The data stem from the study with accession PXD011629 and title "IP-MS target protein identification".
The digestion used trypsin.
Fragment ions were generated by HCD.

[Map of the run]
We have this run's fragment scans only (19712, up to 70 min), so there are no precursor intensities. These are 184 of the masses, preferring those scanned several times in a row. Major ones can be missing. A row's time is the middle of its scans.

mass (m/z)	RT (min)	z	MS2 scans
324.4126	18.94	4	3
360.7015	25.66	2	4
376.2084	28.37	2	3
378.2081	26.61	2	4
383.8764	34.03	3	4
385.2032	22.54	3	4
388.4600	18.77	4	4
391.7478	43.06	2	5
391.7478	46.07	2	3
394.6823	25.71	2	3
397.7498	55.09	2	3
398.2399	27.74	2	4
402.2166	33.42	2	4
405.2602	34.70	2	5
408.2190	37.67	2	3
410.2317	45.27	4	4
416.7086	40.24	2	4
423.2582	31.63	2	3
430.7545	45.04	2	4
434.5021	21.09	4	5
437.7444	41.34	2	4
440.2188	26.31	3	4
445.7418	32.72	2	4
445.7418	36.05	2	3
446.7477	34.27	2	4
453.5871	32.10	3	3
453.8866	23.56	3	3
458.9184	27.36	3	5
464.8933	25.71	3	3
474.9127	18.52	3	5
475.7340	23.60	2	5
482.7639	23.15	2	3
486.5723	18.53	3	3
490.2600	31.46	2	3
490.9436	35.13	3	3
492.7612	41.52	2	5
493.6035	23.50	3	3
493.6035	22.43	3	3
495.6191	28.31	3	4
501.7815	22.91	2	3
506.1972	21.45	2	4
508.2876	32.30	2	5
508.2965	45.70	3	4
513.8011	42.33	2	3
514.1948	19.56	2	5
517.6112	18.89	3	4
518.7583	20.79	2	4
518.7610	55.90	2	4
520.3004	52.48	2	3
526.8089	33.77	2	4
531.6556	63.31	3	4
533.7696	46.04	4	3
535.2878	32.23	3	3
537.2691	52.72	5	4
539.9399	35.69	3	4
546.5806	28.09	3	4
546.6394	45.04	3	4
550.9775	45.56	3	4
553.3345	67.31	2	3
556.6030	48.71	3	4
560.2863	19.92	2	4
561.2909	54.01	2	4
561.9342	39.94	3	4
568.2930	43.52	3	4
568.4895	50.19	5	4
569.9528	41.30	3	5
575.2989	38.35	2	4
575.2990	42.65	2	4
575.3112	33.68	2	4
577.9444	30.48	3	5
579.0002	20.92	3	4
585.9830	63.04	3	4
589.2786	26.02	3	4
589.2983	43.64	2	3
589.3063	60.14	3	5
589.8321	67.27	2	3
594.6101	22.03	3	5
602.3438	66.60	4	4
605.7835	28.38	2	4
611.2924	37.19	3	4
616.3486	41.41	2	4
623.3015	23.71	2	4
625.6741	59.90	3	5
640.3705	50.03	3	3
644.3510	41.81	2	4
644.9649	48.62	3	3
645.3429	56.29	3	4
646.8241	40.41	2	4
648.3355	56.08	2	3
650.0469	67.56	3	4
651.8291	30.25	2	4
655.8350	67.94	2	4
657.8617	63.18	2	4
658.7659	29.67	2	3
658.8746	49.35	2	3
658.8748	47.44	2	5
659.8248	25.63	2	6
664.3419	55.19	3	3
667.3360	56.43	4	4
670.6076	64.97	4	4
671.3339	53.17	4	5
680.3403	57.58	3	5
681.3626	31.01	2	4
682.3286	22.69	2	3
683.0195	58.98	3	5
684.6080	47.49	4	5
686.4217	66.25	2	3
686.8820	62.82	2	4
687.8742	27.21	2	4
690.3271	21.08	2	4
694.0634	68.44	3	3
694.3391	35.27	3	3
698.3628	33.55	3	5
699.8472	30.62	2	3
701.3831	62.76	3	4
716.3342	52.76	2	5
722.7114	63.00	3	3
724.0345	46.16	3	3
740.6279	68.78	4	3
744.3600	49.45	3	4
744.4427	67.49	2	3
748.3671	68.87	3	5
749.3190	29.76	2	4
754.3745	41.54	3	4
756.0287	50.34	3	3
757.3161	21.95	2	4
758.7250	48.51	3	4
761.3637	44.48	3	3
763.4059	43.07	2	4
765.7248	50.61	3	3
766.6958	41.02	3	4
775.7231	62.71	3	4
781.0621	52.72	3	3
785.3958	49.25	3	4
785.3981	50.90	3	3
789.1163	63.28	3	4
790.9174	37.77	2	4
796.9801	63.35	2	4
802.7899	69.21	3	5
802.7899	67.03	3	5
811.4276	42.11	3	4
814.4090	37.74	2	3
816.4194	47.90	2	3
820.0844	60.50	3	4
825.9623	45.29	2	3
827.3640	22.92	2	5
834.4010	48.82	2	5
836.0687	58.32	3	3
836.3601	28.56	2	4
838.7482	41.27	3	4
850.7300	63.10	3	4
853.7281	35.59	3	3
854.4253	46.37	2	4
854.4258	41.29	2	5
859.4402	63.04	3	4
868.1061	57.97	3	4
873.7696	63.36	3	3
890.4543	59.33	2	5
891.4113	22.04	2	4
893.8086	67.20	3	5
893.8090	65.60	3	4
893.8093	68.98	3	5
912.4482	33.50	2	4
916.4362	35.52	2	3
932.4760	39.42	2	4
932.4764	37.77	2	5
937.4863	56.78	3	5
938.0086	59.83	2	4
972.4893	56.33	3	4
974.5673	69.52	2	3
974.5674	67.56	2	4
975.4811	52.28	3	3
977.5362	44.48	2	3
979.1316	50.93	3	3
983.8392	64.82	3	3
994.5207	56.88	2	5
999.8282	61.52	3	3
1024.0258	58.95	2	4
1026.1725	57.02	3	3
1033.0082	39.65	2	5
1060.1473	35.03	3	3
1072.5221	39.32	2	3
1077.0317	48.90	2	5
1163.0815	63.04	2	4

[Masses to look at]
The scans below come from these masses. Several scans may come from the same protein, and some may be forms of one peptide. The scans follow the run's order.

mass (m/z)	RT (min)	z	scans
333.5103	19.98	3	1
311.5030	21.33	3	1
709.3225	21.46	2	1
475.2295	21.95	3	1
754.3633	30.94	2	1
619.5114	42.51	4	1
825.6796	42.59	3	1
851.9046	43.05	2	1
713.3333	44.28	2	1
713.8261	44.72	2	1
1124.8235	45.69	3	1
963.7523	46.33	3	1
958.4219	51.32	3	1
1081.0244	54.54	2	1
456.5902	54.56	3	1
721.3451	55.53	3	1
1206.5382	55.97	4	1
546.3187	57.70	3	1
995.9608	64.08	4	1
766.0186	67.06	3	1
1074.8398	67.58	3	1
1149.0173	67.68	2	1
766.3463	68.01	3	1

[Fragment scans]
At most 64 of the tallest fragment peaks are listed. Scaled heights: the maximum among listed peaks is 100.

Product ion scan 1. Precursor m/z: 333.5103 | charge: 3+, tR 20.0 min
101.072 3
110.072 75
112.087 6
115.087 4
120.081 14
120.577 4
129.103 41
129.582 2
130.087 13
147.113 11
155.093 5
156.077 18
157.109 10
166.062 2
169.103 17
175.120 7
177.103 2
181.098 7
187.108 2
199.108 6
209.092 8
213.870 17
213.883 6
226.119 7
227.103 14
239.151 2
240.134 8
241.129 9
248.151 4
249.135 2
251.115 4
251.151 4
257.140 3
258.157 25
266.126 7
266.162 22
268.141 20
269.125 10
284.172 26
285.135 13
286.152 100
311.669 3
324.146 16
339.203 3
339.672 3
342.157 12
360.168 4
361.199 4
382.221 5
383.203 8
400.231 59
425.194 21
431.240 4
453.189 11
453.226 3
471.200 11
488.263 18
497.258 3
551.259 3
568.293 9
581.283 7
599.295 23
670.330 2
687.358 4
Identified fragments: imm. Q = 101.072; imm. H = 110.072; imm. R-NH3 = 112.087; imm. F = 120.081; y1-H2O = 129.103; y1-NH3 = 130.087; y1 = 147.113; internal-EP-CO = 199.108; internal-EP-H2O = 209.092; internal-PQ = 226.119; internal-EP = 227.103; internal-FH-CO = 257.140; a2 = 258.157; y2-H2O = 266.162; b2-H2O = 268.141; b2-NH3 = 269.125; y2 = 284.172; internal-FH = 285.135; b2 = 286.152; internal-GFH = 342.157; b3 = 383.203; y3 = 431.240; y4 = 488.263; b5-NH3 = 551.259; y5-NH3 = 599.295
Interpretation: REPQGFHK [0.99]
Protein: Cation-independent mannose-6-phosphate receptor (IGF2R, P11717, Homo sapiens)

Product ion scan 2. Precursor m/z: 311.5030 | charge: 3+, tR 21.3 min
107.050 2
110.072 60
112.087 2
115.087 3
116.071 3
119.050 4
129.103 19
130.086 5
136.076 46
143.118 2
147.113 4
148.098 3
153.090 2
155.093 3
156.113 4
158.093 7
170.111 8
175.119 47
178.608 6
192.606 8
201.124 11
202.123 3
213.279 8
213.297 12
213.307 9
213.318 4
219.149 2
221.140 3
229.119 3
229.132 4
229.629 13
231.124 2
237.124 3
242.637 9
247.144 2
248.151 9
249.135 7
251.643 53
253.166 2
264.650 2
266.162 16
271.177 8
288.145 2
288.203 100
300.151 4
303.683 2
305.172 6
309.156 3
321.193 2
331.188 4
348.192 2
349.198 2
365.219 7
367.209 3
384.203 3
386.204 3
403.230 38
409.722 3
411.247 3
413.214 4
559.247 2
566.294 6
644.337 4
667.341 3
Identified fragments: imm. H = 110.072; imm. R-NH3 = 112.087; imm. Y = 136.076; y1-NH3 = 158.093; y1 = 175.119; internal-DL-CO = 201.124; internal-DL = 229.119; b2-H2O = 248.151; b2-NH3 = 249.135; b2 = 266.162; y2-NH3 = 271.177; y2 = 288.203; b3-H2O = 349.198; b3 = 367.209; y3-NH3 = 386.204; y3 = 403.230; y4 = 566.294; y5 = 667.341
Interpretation: HKTYDLR [0.98]
Protein: Cation-independent mannose-6-phosphate receptor (IGF2R, P11717, Homo sapiens)

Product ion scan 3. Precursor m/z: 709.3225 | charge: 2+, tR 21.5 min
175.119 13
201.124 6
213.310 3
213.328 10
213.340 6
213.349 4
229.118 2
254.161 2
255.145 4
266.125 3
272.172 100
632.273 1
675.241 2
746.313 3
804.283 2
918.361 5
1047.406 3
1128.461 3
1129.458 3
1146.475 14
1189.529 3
Identified fragments: y1 = 175.119; a2 = 201.124; b2 = 229.118; y2-H2O = 254.161; y2-NH3 = 255.145; y2 = 272.172; b6 = 675.241; b7 = 804.283; b10-H2O = 1128.461; b10-NH3 = 1129.458; b10 = 1146.475; y10 = 1189.529
Interpretation: VEGDNC(+57.02)EVKDPR [0.90]
Protein: Cation-independent mannose-6-phosphate receptor (IGF2R, P11717, Homo sapiens)

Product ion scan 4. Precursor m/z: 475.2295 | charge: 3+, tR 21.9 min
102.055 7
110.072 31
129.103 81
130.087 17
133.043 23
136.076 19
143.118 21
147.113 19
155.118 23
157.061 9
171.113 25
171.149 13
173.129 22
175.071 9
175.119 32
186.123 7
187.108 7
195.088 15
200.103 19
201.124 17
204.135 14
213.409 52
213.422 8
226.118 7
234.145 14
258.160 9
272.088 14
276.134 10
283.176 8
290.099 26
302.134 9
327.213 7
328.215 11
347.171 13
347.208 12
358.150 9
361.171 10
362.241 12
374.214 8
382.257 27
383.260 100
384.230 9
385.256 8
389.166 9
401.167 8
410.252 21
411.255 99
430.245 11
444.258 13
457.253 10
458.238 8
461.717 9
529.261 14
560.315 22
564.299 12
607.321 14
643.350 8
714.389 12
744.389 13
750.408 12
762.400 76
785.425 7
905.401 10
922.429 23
Identified fragments: y1-H2O = 129.103; y1-NH3 = 130.087; imm. C(cam) = 133.043; y1 = 147.113; a2 = 173.129; b2 = 201.124; y2 = 234.145; y3 = 362.241; y8++ = 461.717; y5 = 564.299; y7-H2O = 744.389; y7 = 762.400; y8-NH3 = 905.401; y8 = 922.429
Interpretation: LSSDVC(+57.02)PTSDKSK [0.99]
Protein: Cation-independent mannose-6-phosphate receptor (IGF2R, P11717, Homo sapiens)

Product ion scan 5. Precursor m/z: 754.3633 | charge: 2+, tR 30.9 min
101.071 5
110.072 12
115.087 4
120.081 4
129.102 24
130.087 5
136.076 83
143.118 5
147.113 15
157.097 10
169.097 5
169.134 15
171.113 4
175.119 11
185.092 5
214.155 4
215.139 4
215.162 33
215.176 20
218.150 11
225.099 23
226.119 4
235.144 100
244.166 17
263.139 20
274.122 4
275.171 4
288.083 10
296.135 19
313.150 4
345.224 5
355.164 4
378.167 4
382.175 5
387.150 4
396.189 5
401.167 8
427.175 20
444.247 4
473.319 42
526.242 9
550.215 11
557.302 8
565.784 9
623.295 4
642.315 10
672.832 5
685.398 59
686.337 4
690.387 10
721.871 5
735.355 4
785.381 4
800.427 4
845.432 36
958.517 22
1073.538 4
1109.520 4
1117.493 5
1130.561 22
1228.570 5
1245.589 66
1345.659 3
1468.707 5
Identified fragments: y1-H2O = 129.102; y1-NH3 = 130.087; imm. Y = 136.076; internal-GI-CO = 143.118; y1 = 147.113; internal-GI = 171.113; a2 = 235.144; b2 = 263.139; internal-LC(+57.02) = 274.122; internal-DGD = 288.083; b3 = 378.167; internal-VDGD = 387.150; internal-DGDL = 401.167; y4 = 473.319; b5 = 550.215; y10++ = 565.784; y11++ = 623.295; y12++ = 672.832; y6 = 685.398; y7 = 845.432; y8 = 958.517; y9 = 1073.538; y10 = 1130.561; y11-NH3 = 1228.570; y11 = 1245.589
Interpretation: YVDGDLC(+57.02)PDGIRK [0.99]
Protein: Cation-independent mannose-6-phosphate receptor (IGF2R, P11717, Homo sapiens)

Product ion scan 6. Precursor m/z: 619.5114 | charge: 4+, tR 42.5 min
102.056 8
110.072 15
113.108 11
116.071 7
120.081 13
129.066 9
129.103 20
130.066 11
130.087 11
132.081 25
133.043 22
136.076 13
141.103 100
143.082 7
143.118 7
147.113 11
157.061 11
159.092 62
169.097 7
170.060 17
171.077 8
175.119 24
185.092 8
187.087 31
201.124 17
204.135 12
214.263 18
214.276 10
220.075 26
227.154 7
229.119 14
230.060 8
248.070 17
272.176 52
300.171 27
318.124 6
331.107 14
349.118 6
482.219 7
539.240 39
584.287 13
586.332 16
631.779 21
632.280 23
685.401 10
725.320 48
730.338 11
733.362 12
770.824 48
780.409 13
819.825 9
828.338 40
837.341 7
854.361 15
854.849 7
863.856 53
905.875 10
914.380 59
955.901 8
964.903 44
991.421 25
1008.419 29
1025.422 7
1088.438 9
Identified fragments: imm. E = 102.056; imm. H = 110.072; imm. F = 120.081; imm. C(cam) = 133.043; imm. Y = 136.076; imm. W = 159.092; y1 = 175.119; internal-C(+57.02)S-CO = 220.075; internal-C(+57.02)S-H2O = 230.060; internal-C(+57.02)S = 248.070; a2 = 272.176; b2 = 300.171; y2-NH3 = 318.124; internal-C(+57.02)ST-H2O = 331.107; internal-C(+57.02)ST = 349.118; y3 = 482.219; y4 = 539.240; y9++ = 631.779; y9++ 13C = 632.280; y5 = 725.320; y11++ = 770.824; y12-NH3++ = 819.825; y12++ = 828.338; y6-NH3 = 837.341; y6 = 854.361; y13-H2O++ = 854.849; y13++ = 863.856; y14-NH3++ = 905.875; y14++ = 914.380; y15-H2O++ = 955.901; y15++ = 964.903; y7 = 991.421; y16++ = 1008.419; y17++ = 1088.438
Interpretation: LWC(+57.02)STTADYDRDHEWGFC(+57.02)R [0.98]
Protein: Cation-independent mannose-6-phosphate receptor (IGF2R, P11717, Homo sapiens)

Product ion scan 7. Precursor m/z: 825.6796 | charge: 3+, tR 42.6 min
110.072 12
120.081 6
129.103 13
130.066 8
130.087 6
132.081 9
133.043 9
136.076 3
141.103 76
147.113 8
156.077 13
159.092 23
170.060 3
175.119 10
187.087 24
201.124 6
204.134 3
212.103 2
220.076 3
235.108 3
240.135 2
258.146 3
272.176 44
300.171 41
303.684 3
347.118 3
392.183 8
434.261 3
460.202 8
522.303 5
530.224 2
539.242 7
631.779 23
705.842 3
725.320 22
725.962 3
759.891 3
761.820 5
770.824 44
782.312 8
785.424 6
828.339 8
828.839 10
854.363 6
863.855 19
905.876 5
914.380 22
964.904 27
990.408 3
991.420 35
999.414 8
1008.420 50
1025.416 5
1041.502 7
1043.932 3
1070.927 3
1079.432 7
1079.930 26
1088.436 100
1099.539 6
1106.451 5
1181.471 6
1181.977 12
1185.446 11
Same neutral mass as scan 6, at another charge and at about the same time. Recurring here: scan 6's y9++, y11++, y12++, y13++, y14++, y15++, y16++ and y17++.
Identified fragments: imm. H = 110.072; imm. F = 120.081; imm. C(cam) = 133.043; imm. Y = 136.076; imm. W = 159.092; y1 = 175.119; a2 = 272.176; b2 = 300.171; internal-WC(+57.02) = 347.118; b3 = 460.202; y4 = 539.242; y9++ = 631.779; y5 = 725.320; y17+++ = 725.962; y11-H2O++ = 761.820; y11++ = 770.824; y12++ = 828.339; y12++ 13C = 828.839; y6 = 854.363; y13++ = 863.855; y14++ = 914.380; y15++ = 964.904; y7 = 991.420; y16-H2O++ = 999.414; y16++ = 1008.420; y17-H2O++ = 1079.432; y17-NH3++ = 1079.930; y17++ = 1088.436; y8 = 1106.451; y18++ = 1181.471; y18++ 13C = 1181.977
Interpretation: LWC(+57.02)STTADYDRDHEWGFC(+57.02)R [0.99]
Protein: Cation-independent mannose-6-phosphate receptor (IGF2R, P11717, Homo sapiens)

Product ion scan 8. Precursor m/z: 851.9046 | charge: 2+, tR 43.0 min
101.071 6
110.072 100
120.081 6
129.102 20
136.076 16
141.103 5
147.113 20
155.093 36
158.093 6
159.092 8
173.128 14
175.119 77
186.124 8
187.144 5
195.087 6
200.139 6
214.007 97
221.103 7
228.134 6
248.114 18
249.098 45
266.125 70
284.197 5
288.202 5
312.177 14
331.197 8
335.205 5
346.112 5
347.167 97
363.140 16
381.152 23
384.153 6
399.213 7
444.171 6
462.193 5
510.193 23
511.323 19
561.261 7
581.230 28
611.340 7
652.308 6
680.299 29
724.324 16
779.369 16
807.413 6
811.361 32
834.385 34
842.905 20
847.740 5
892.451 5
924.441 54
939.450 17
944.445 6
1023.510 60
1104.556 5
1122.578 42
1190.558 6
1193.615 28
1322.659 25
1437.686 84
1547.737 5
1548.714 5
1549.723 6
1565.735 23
Identified fragments: imm. Q = 101.071; imm. H = 110.072; imm. Y = 136.076; y1-NH3 = 158.093; y1 = 175.119; b2-H2O = 248.114; b2-NH3 = 249.098; b2 = 266.125; y3 = 347.167; b3-H2O = 363.140; b3 = 381.152; internal-QDEA = 444.171; y4 = 462.193; b4 = 510.193; y5 = 561.261; b5 = 581.230; a6 = 652.308; b6 = 680.299; y6 = 724.324; b7 = 779.369; y7 = 811.361; p-H2O++ = 842.905; b8 = 892.451; y8 = 924.441; y9 = 1023.510; y10 = 1122.578; y11 = 1193.615; y12 = 1322.659; y13 = 1437.686; y14-H2O = 1547.737; y14-NH3 = 1548.714; y14-NH3 13C = 1549.723; y14 = 1565.735
Interpretation: HQDEAVVLSYVN(+0.98)GDR [0.99]
Protein: Cation-independent mannose-6-phosphate receptor (IGF2R, P11717, Homo sapiens)

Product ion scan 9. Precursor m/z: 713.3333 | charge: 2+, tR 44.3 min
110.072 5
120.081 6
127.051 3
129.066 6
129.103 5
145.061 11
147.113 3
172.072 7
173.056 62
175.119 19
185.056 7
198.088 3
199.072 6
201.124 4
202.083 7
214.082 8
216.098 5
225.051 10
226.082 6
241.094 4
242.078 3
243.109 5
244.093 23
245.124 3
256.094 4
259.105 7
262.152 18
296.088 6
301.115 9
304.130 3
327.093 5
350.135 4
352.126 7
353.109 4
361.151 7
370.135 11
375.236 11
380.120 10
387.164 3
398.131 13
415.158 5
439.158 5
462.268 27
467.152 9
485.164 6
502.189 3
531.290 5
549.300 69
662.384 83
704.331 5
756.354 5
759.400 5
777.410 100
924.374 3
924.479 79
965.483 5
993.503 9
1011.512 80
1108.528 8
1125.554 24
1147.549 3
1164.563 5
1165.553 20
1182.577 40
Identified fragments: imm. F = 120.081; internal-GA = 129.066; a2 = 145.061; internal-GN = 172.072; b2 = 173.056; y1 = 175.119; internal-LS = 201.124; internal-NS = 202.083; a3 = 216.098; b3-H2O = 226.082; internal-GNS-H2O = 241.094; internal-AGN = 243.109; b3 = 244.093; y2-NH3 = 245.124; internal-GNS = 259.105; y2 = 262.152; b4 = 301.115; internal-SFD = 350.135; y3 = 375.236; a5 = 387.164; b5-NH3 = 398.131; b5 = 415.158; y4 = 462.268; b6-NH3 = 485.164; b6 = 502.189; y5-H2O = 531.290; y5 = 549.300; y6 = 662.384; p-H2O++ = 704.331; y7-H2O = 759.400; y7 = 777.410; y8 = 924.479; y9-H2O = 993.503; y9 = 1011.512; y10-NH3 = 1108.528; y10 = 1125.554; y11-H2O = 1164.563; y11-NH3 = 1165.553; y11 = 1182.577
Interpretation: DGAGNSFDLSSLSR [0.99]
Protein: Cation-independent mannose-6-phosphate receptor (IGF2R, P11717, Homo sapiens)

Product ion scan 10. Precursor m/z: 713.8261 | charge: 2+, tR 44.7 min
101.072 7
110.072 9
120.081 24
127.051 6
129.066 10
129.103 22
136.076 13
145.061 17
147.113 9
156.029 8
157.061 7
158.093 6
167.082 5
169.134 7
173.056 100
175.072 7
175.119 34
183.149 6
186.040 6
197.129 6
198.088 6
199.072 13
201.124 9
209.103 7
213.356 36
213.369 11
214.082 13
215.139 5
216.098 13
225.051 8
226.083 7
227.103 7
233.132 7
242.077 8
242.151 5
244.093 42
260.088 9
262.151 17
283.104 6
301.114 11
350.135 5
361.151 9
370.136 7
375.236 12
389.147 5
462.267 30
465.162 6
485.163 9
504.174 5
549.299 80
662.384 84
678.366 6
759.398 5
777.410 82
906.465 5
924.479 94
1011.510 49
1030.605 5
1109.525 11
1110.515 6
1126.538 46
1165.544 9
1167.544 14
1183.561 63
Relative to scan 9, the neutral mass is about 0.99 Da heavier. The peaks in common include scan 9's y2, y3, y4, y5, y6, y7, y8 and y9. Moved by the same mass: that scan's y10 to 1126.538, y11 to 1183.561.
Identified fragments: internal-GA-CO = 101.072; imm. F = 120.081; internal-GA = 129.066; a2 = 145.061; internal-SS-H2O = 157.061; y1-NH3 = 158.093; b2 = 173.056; internal-SS = 175.072; y1 = 175.119; internal-LS = 201.124; a3 = 216.098; b3-H2O = 226.083; internal-GN(+0.98)S-H2O = 242.077; b3 = 244.093; internal-GN(+0.98)S = 260.088; y2 = 262.151; b4-H2O = 283.104; b4 = 301.114; internal-N(+0.98)SF = 350.135; y3 = 375.236; y4 = 462.267; internal-N(+0.98)SFD = 465.162; b6-H2O = 485.163; y5 = 549.299; y6 = 662.384; y7-H2O = 759.398; y7 = 777.410; y8-H2O = 906.465; y8 = 924.479; y9 = 1011.510; y10 = 1126.538; y11-H2O = 1165.544; y11 = 1183.561
Interpretation: DGAGN(+0.98)SFDLSSLSR [0.99]
Protein: Cation-independent mannose-6-phosphate receptor (IGF2R, P11717, Homo sapiens)

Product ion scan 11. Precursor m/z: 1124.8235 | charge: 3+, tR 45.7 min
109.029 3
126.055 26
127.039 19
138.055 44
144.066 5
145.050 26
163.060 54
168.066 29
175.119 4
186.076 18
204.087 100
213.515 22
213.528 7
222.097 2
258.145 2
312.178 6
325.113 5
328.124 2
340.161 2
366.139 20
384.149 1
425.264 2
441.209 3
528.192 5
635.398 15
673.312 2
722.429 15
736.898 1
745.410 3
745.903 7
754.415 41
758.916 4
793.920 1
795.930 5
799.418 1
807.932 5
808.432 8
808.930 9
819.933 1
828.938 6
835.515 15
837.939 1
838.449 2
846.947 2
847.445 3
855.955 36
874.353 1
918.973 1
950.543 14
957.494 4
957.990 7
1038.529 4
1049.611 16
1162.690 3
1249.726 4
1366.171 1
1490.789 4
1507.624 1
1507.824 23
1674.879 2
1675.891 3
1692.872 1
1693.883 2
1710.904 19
Identified fragments: HexNAc fragment = 138.055; HexNAc fragment = 144.066; HexNAc-2H2O = 168.066; y1 = 175.119; HexNAc-H2O = 186.076; HexNAc = 204.087; y2 = 312.178; b4-H2O = 328.124; HexHexNAc = 366.139; y3 = 425.264; b5-H2O = 441.209; Hex2HexNAc = 528.192; y5 = 635.398; b7 = 673.312; y6 = 722.429; Y0++ = 754.415; y7 = 835.515; Y1++ = 855.955; y8 = 950.543; Y2++ = 957.494; Y2++ 13C = 957.990; Y3++ = 1038.529; y9 = 1049.611; y10 = 1162.690; y11 = 1249.726; Y0 = 1507.824; Y1 = 1710.904
Interpretation: N(+1864.63)GSSIVDLSPLIHR [0.90]
Protein: Cation-independent mannose-6-phosphate receptor (IGF2R, P11717, Homo sapiens)

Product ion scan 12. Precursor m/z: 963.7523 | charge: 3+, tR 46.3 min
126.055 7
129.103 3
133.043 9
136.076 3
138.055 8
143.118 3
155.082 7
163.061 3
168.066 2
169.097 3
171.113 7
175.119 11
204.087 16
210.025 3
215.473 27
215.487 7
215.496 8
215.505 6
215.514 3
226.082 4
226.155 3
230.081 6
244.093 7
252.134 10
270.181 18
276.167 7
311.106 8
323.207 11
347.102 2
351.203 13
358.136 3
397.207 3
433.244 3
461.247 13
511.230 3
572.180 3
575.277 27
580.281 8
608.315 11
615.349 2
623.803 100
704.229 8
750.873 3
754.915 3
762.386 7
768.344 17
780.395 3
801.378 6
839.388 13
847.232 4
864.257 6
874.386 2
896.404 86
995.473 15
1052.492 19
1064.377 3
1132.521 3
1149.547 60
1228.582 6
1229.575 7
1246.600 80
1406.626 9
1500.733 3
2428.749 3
Identified fragments: imm. C(cam) = 133.043; imm. Y = 136.076; a2 = 143.118; internal-PG = 155.082; b2 = 171.113; y1 = 175.119; internal-EN-H2O = 226.082; internal-EN = 244.093; internal-PPG = 252.134; b3 = 270.181; y2 = 276.167; internal-YM(+15.99) = 311.106; internal-C(+57.02)GE = 347.102; internal-PPGV = 351.203; internal-NEN = 358.136; b4 = 433.244; y4 = 461.247; y11++ = 575.277; b5 = 580.281; y5 = 608.315; y12++ = 623.803; b7-H2O = 762.386; y6 = 768.344; b7 = 780.395; y7 = 839.388; y8 = 896.404; y9 = 995.473; y10 = 1052.492; y11-NH3 = 1132.521; y11 = 1149.547; y12-H2O = 1228.582; y12-NH3 = 1229.575; y12 = 1246.600; y13 = 1406.626
Interpretation: GLVYM(+15.99)SIC(+57.02)GENENC(+57.02)PPGVGAC(+57.02)FGQTR [0.99]
Protein: Cation-independent mannose-6-phosphate receptor (IGF2R, P11717, Homo sapiens)

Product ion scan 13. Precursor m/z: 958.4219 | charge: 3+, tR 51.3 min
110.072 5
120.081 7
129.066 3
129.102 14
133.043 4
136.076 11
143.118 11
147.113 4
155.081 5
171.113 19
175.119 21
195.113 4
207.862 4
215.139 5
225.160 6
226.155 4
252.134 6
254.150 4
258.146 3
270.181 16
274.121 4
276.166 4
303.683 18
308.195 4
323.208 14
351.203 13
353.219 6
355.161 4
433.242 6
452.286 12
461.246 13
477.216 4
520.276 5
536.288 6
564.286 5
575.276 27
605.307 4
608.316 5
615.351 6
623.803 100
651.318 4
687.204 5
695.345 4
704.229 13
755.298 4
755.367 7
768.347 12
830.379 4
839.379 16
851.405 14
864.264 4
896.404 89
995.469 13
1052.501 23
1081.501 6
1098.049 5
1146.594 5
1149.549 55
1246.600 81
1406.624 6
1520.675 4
Against scan 12, the neutral mass is about 15.99 Da lighter. Recurring here: that scan's y8, y9, y10, y11, y11++, y12, y12++ and y13. Moved by the same mass: scan 12's b5 to 564.286.
Identified fragments: imm. F = 120.081; internal-GA = 129.066; imm. C(cam) = 133.043; imm. Y = 136.076; a2 = 143.118; internal-PG = 155.081; b2 = 171.113; y1 = 175.119; internal-PP = 195.113; internal-PPG = 252.134; internal-PGV = 254.150; b3 = 270.181; internal-IC(+57.02) = 274.121; y2 = 276.166; internal-PPGV = 351.203; b4 = 433.242; y4 = 461.246; a5 = 536.288; b5 = 564.286; y11++ = 575.276; y5 = 608.316; y12++ = 623.803; b6 = 651.318; y6 = 768.347; y7 = 839.379; y8 = 896.404; y9 = 995.469; y10 = 1052.501; y11 = 1149.549; y12 = 1246.600; y13 = 1406.624; y14 = 1520.675
Interpretation: GLVYMSIC(+57.02)GENENC(+57.02)PPGVGAC(+57.02)FGQTR [0.99]
Protein: Cation-independent mannose-6-phosphate receptor (IGF2R, P11717, Homo sapiens)

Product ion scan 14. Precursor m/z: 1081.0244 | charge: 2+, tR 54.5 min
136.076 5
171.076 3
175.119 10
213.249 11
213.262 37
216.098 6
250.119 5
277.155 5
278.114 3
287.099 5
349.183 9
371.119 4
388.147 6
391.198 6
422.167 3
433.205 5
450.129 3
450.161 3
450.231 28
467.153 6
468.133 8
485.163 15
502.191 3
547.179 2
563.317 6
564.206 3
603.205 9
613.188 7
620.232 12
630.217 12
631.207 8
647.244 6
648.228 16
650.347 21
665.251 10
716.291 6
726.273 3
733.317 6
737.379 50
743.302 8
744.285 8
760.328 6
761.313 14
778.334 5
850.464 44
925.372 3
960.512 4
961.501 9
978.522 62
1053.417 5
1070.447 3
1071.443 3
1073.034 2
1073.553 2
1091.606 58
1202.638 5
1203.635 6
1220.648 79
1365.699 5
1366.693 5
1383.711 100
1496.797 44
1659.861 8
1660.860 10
Identified fragments: imm. Y = 136.076; y1 = 175.119; b2 = 216.098; internal-NY-CO = 250.119; internal-YL = 277.155; internal-NY = 278.114; internal-NGD = 287.099; y3 = 349.183; b4-NH3 = 371.119; b4 = 388.147; internal-NYL = 391.198; y4-NH3 = 433.205; internal-GDNY = 450.161; y4 = 450.231; b5-NH3 = 485.163; b5 = 502.191; y5 = 563.317; b6-H2O = 647.244; b6-NH3 = 648.228; y6 = 650.347; b6 = 665.251; y7 = 737.379; b7-H2O = 760.328; b7-NH3 = 761.313; b7 = 778.334; y8 = 850.464; y9-H2O = 960.512; y9-NH3 = 961.501; y9 = 978.522; b9-NH3 = 1053.417; b9 = 1070.447; b9 13C = 1071.443; y10 = 1091.606; y11-H2O = 1202.638; y11-H2O 13C = 1203.635; y11 = 1220.648; y12-H2O = 1365.699; y12-NH3 = 1366.693; y12 = 1383.711; y13 = 1496.797; y14 = 1659.861; y14 13C = 1660.860
Interpretation: TNGDNYLYEIQLSSITSSR [0.99]
Protein: Cation-independent mannose-6-phosphate receptor (IGF2R, P11717, Homo sapiens)

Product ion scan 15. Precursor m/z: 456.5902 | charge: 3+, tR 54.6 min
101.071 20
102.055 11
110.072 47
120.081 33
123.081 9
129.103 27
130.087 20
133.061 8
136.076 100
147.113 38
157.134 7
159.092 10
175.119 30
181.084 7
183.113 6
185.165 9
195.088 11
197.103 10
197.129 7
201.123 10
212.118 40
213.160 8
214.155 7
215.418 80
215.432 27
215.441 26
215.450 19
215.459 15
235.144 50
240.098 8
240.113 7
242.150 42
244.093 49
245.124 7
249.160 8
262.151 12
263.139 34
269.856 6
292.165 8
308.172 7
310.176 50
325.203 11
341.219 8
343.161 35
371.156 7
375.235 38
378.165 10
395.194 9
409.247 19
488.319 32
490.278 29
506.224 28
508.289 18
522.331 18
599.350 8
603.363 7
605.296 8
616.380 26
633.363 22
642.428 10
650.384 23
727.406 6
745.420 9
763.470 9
Identified fragments: imm. Q = 101.071; y1-H2O = 129.103; y1-NH3 = 130.087; imm. Y = 136.076; y1 = 147.113; a2 = 235.144; b2 = 263.139; y2-H2O = 292.165; y2 = 310.176; internal-QVL = 341.219; internal-VDQ = 343.161; b3 = 378.165; y3 = 409.247; b4 = 506.224; y4 = 522.331; b5 = 605.296; y5-NH3 = 633.363; y5 = 650.384; y6 = 763.470
Interpretation: YVDQVLQLVYK [0.99]
Protein: Cation-independent mannose-6-phosphate receptor (IGF2R, P11717, Homo sapiens)

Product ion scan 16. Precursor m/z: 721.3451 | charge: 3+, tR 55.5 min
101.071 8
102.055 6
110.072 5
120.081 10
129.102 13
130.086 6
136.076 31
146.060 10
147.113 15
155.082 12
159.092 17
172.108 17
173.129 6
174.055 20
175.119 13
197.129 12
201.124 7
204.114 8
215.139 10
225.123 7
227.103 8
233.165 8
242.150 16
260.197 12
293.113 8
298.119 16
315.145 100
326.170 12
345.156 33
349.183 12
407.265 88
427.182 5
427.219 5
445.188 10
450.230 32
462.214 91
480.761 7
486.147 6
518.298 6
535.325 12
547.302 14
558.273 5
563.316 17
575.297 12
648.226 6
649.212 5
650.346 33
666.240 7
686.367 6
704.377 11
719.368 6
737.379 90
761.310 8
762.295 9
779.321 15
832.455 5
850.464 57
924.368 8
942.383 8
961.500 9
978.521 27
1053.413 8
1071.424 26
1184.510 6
Compared with scan 14, the neutral mass is about 0.98 Da heavier. The peaks in common include scan 14's y1, y3, y4, y5, y6, y7, y8 and y9. Shifted by that mass: that scan's b6 to 666.240, b7 to 779.321, b9 to 1071.424.
Identified fragments: imm. Q = 101.071; imm. E = 102.055; imm. Y = 136.076; internal-LS-CO = 173.129; y1 = 175.119; internal-IT-H2O = 197.129; internal-LS = 201.124; internal-IT = 215.139; internal-IQ = 242.150; internal-YE = 293.113; y3 = 349.183; y4 = 450.230; y9-H2O++ = 480.761; b5-NH3 = 486.147; y5 = 563.316; b6-H2O = 648.226; b6-NH3 = 649.212; y6 = 650.346; b6 = 666.240; y7-H2O = 719.368; y7 = 737.379; b7-H2O = 761.310; b7-NH3 = 762.295; b7 = 779.321; y8-H2O = 832.455; y8 = 850.464; b8-H2O = 924.368; b8 = 942.383; y9-NH3 = 961.500; y9 = 978.521; b9-H2O = 1053.413; b9 = 1071.424; b10 = 1184.510
Interpretation: TN(+0.98)GDNYLYEIQLSSITSSR [0.95]
Protein: Cation-independent mannose-6-phosphate receptor (IGF2R, P11717, Homo sapiens)

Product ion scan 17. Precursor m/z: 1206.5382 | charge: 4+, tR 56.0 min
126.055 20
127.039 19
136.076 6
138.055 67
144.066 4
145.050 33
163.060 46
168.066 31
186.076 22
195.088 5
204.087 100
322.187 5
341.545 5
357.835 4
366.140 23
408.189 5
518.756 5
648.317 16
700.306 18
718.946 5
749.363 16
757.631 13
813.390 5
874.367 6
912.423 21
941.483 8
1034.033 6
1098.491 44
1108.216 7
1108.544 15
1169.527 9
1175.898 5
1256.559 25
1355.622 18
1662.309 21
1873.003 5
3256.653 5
Identified fragments: imm. Y = 136.076; HexNAc fragment = 138.055; HexNAc fragment = 144.066; HexNAc-2H2O = 168.066; HexNAc-H2O = 186.076; b2 = 195.088; HexNAc = 204.087; y2 = 322.187; HexHexNAc = 366.140; y4 = 648.317; b6 = 700.306; y5 = 749.363; b7 = 813.390; y6 = 912.423; b8 = 941.483; y8 = 1098.491; Y1+++ = 1108.216; Y1+++ 13C = 1108.544; y9 = 1169.527; Y2+++ = 1175.898; y10 = 1256.559; y11 = 1355.622
Interpretation: HGNLYDLKPLGLN(+1702.58)DTIVSAGEYTYYFR at M+1 [0.90]
Protein: Cation-independent mannose-6-phosphate receptor (IGF2R, P11717, Homo sapiens)

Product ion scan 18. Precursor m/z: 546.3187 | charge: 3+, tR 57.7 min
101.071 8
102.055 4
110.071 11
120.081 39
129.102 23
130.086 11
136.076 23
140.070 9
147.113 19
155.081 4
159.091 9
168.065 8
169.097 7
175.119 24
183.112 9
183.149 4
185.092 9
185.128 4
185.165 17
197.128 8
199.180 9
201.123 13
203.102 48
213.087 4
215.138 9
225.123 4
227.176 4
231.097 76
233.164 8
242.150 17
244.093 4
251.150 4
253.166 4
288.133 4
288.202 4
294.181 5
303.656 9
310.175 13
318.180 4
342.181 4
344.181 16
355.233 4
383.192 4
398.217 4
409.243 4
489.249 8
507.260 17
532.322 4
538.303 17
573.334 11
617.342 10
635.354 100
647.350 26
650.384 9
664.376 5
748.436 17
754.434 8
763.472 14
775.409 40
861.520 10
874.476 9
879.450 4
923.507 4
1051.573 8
Against scan 15, this peptide measures about 269.19 Da heavier. Recurring here: scan 15's y1, y2, y3, y5 and y6. Moved by the same mass: that scan's b2 to 532.322 (b4 here), b3 to 647.350 (b5 here), b4 to 775.409 (b6 here), b5 to 874.476 (b7 here).
Identified fragments: imm. Q = 101.071; y1-H2O = 129.102; y1-NH3 = 130.086; imm. Y = 136.076; y1 = 147.113; b2-NH3 = 253.166; y2 = 310.175; internal-LQL = 355.233; y3 = 409.243; b4 = 532.322; b5 = 647.350; y5 = 650.384; y6 = 763.472; b6 = 775.409; b7 = 874.476
Interpretation: LRYVDQVLQLVYK [0.99]
Protein: Cation-independent mannose-6-phosphate receptor (IGF2R, P11717, Homo sapiens)

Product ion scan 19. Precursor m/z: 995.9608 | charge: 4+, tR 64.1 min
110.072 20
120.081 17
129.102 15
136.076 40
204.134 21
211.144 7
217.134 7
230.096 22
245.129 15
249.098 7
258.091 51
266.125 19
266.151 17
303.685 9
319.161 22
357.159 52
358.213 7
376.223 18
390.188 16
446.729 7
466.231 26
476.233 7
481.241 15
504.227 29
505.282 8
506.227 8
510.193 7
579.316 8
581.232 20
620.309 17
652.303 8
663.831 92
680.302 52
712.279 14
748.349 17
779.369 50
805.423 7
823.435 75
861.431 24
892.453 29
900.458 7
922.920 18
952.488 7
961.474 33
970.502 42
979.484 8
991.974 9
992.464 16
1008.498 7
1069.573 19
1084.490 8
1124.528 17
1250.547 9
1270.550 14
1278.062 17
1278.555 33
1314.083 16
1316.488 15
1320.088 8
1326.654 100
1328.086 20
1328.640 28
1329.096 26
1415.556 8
Identified fragments: imm. H = 110.072; imm. F = 120.081; y1-H2O = 129.102; imm. Y = 136.076; y2 = 204.134; internal-FP-CO = 217.134; internal-C(+57.02)P-CO = 230.096; internal-FP = 245.129; b2-NH3 = 249.098; internal-C(+57.02)P = 258.091; b2 = 266.125; y3 = 319.161; internal-VPC(+57.02) = 357.159; internal-PFI = 358.213; b7++ = 390.188; b8++ = 446.729; y4 = 466.231; b9-H2O++ = 481.241; internal-PC(+57.02)VF = 504.227; internal-FPFI = 505.282; b4 = 510.193; y5 = 579.316; b5 = 581.232; internal-PFIFN(+0.98) = 620.309; a6 = 652.303; y11++ = 663.831; b6 = 680.302; internal-PC(+57.02)VFPF = 748.349; b7 = 779.369; y7 = 823.435; b8 = 892.453; b9-H2O = 961.474; y8 = 970.502; b9 = 979.484; y9 = 1069.573; b10-H2O = 1124.528; b23++ = 1278.062; b23++ 13C = 1278.555; y11 = 1326.654
Interpretation: HQDEAVVLSYVNGDRC(+57.02)PPETDDGVPC(+57.02)VFPFIFN(+0.98)GK at M+1 [0.90]
Protein: Cation-independent mannose-6-phosphate receptor (IGF2R, P11717, Homo sapiens)

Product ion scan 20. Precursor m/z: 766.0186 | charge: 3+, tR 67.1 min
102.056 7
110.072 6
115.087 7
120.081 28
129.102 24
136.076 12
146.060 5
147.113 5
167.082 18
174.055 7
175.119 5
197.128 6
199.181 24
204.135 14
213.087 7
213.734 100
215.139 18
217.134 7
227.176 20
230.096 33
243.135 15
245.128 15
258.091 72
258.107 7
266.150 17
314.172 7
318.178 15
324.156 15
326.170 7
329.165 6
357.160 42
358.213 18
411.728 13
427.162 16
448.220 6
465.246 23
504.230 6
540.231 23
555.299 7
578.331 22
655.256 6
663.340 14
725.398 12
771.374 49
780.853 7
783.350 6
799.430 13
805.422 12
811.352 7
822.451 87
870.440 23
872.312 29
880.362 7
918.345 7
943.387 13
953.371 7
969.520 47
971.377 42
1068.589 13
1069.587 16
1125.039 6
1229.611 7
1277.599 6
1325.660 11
Identified fragments: imm. E = 102.056; imm. F = 120.081; y1-H2O = 129.102; y1 = 147.113; internal-VP = 197.128; y2 = 204.135; internal-FP-CO = 217.134; a2 = 230.096; internal-FP = 245.128; b2 = 258.091; y3 = 318.178; internal-PPE = 324.156; internal-VPC(+57.02) = 357.160; internal-PFI = 358.213; y7++ = 411.728; y4-NH3 = 448.220; y4 = 465.246; internal-PC(+57.02)VF = 504.230; internal-PPETD = 540.231; y5 = 578.331; internal-PPETDD = 655.256; y11++ = 663.340; y6 = 725.398; y7-NH3 = 805.422; y7 = 822.451; b8 = 872.312; a9 = 943.387; b9-H2O = 953.371; y8 = 969.520; b9 = 971.377; y9 = 1068.589; y9 13C = 1069.587; y11 = 1325.660
Interpretation: C(+57.02)PPETDDGVPC(+57.02)VFPFIFNGK [0.99]
Protein: Cation-independent mannose-6-phosphate receptor (IGF2R, P11717, Homo sapiens)

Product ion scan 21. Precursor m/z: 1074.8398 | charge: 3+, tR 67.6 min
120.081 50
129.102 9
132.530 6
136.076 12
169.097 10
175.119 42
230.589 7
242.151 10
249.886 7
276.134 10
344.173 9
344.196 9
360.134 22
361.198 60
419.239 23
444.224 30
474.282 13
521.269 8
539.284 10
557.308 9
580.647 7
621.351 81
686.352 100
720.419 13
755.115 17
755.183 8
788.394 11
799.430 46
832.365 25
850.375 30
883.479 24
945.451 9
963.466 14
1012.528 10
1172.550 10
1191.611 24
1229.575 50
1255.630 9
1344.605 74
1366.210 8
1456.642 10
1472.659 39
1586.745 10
Identified fragments: imm. F = 120.081; imm. Y = 136.076; internal-PA = 169.097; y1 = 175.119; internal-QI = 242.151; internal-FQ = 276.134; y2-NH3 = 344.173; b3-H2O = 344.196; internal-C(+57.02)AQ = 360.134; y2 = 361.198; internal-PAFQ = 444.224; y3 = 474.282; internal-PAFQL = 557.308; y4 = 621.351; y5 = 720.419; b7-H2O = 832.365; b7 = 850.375; y6 = 883.479; b8-H2O = 945.451; b8 = 963.466; y7 = 1012.528; y8 = 1172.550; y9 = 1229.575; y10 = 1344.605; y11 = 1472.659
Interpretation: ITFEC(+57.02)AQISGSPAFQLQDGC(+57.02)EYVFIWR [0.99]
Protein: Cation-independent mannose-6-phosphate receptor (IGF2R, P11717, Homo sapiens)

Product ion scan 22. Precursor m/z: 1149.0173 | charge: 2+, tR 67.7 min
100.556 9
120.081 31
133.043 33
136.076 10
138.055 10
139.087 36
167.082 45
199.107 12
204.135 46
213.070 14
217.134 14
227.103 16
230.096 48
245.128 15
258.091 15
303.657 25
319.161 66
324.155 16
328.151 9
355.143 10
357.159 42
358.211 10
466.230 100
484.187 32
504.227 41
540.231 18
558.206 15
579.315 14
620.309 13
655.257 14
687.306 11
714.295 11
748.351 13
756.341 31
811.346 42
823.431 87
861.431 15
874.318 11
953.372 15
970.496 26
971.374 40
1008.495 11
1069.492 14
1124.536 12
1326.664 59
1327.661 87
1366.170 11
Relative to scan 20, the neutral mass is about 0.99 Da heavier. The peaks in common include that scan's b2, b9 and y2. Shifted by that mass: scan 20's y3 to 319.161, y4 to 466.230, y5 to 579.315, y7 to 823.431, y8 to 970.496.
Identified fragments: imm. F = 120.081; a1 = 133.043; internal-PE-CO = 199.107; y2 = 204.135; internal-FP-CO = 217.134; internal-PE = 227.103; a2 = 230.096; internal-FP = 245.128; b2 = 258.091; y3 = 319.161; internal-PPE = 324.155; internal-PET = 328.151; b3 = 355.143; internal-VPC(+57.02) = 357.159; internal-PFI = 358.211; y4 = 466.230; b4 = 484.187; internal-PC(+57.02)VF = 504.227; internal-PPETD = 540.231; internal-PETDD = 558.206; y5 = 579.315; internal-PFIFN(+0.98) = 620.309; internal-PPETDD = 655.257; internal-PC(+57.02)VFPF = 748.351; y7 = 823.431; b9-H2O = 953.372; y8 = 970.496; b9 = 971.374; y11 = 1326.664; y11 13C = 1327.661
Interpretation: C(+57.02)PPETDDGVPC(+57.02)VFPFIFN(+0.98)GK [0.99]
Protein: Cation-independent mannose-6-phosphate receptor (IGF2R, P11717, Homo sapiens)

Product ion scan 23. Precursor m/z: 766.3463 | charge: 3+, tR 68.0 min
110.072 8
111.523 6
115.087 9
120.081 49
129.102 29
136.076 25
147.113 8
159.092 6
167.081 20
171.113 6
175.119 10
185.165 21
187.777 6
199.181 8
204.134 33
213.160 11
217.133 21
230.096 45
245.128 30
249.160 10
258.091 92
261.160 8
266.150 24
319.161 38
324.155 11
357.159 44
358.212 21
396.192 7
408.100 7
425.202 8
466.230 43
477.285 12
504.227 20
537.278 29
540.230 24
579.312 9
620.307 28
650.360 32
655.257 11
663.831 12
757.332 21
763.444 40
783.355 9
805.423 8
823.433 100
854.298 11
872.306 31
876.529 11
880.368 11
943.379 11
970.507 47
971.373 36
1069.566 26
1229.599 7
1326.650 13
Same neutral mass as scan 22, in a different charge state and at about the same time. Shared peaks include that scan's b9, y2, y3, y4, y5, y7, y8 and y11.
Identified fragments: imm. F = 120.081; y1-H2O = 129.102; y1 = 147.113; y2 = 204.134; internal-FP-CO = 217.133; a2 = 230.096; internal-FP = 245.128; b2 = 258.091; internal-FI = 261.160; y3 = 319.161; internal-PPE = 324.155; internal-VPC(+57.02) = 357.159; internal-PFI = 358.212; internal-PPET = 425.202; y4 = 466.230; internal-PC(+57.02)VF = 504.227; internal-PPETD = 540.230; y5 = 579.312; internal-PFIFN(+0.98) = 620.307; internal-PPETDD = 655.257; y11++ = 663.831; y7 = 823.433; b8-H2O = 854.298; b8 = 872.306; a9 = 943.379; y8 = 970.507; b9 = 971.373; y9 = 1069.566; y10 = 1229.599; y11 = 1326.650
Interpretation: C(+57.02)PPETDDGVPC(+57.02)VFPFIFN(+0.98)GK [0.99]
Protein: Cation-independent mannose-6-phosphate receptor (IGF2R, P11717, Homo sapiens)

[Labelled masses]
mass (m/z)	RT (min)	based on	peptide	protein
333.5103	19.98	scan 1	REPQGFHK	IGF2R
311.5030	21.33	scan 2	HKTYDLR	IGF2R
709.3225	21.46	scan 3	VEGDNC(+57.02)EVKDPR	IGF2R
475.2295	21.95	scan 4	LSSDVC(+57.02)PTSDKSK	IGF2R
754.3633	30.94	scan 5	YVDGDLC(+57.02)PDGIRK	IGF2R
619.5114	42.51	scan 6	LWC(+57.02)STTADYDRDHEWGFC(+57.02)R	IGF2R
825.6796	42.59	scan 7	LWC(+57.02)STTADYDRDHEWGFC(+57.02)R	IGF2R
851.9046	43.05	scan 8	HQDEAVVLSYVN(+0.98)GDR	IGF2R
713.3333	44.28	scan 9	DGAGNSFDLSSLSR	IGF2R
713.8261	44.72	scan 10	DGAGN(+0.98)SFDLSSLSR	IGF2R
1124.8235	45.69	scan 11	N(+1864.63)GSSIVDLSPLIHR	IGF2R
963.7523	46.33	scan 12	GLVYM(+15.99)SIC(+57.02)GENENC(+57.02)PPGVGAC(+57.02)FGQTR	IGF2R
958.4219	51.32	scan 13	GLVYMSIC(+57.02)GENENC(+57.02)PPGVGAC(+57.02)FGQTR	IGF2R
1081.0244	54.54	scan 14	TNGDNYLYEIQLSSITSSR	IGF2R
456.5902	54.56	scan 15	YVDQVLQLVYK	IGF2R
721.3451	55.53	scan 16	TN(+0.98)GDNYLYEIQLSSITSSR	IGF2R
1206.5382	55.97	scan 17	HGNLYDLKPLGLN(+1702.58)DTIVSAGEYTYYFR at M+1	IGF2R
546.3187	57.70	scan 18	LRYVDQVLQLVYK	IGF2R
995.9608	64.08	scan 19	HQDEAVVLSYVNGDRC(+57.02)PPETDDGVPC(+57.02)VFPFIFN(+0.98)GK at M+1	IGF2R
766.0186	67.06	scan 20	C(+57.02)PPETDDGVPC(+57.02)VFPFIFNGK	IGF2R
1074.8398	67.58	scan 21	ITFEC(+57.02)AQISGSPAFQLQDGC(+57.02)EYVFIWR	IGF2R
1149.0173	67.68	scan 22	C(+57.02)PPETDDGVPC(+57.02)VFPFIFN(+0.98)GK	IGF2R
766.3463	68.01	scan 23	C(+57.02)PPETDDGVPC(+57.02)VFPFIFN(+0.98)GK	IGF2R

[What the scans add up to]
- Scans 1, 2, 3, 4, 5, 6, 7, 8, 9, 10, 11, 12, 13, 14, 15, 16, 17, 18, 19, 20, 21, 22 and 23: 17 peptides of Cation-independent mannose-6-phosphate receptor (IGF2R, P11717, Homo sapiens). These scans cover residues 1186-1212, 1222-1260, 1265-1277, 1286-1293, 1373-1386, 1455-1467, 1546-1571, 1581-1593, 1656-1669, 1878-1912, 1925-1943, 2000-2006 and 2166-2184 of its 2491 residues.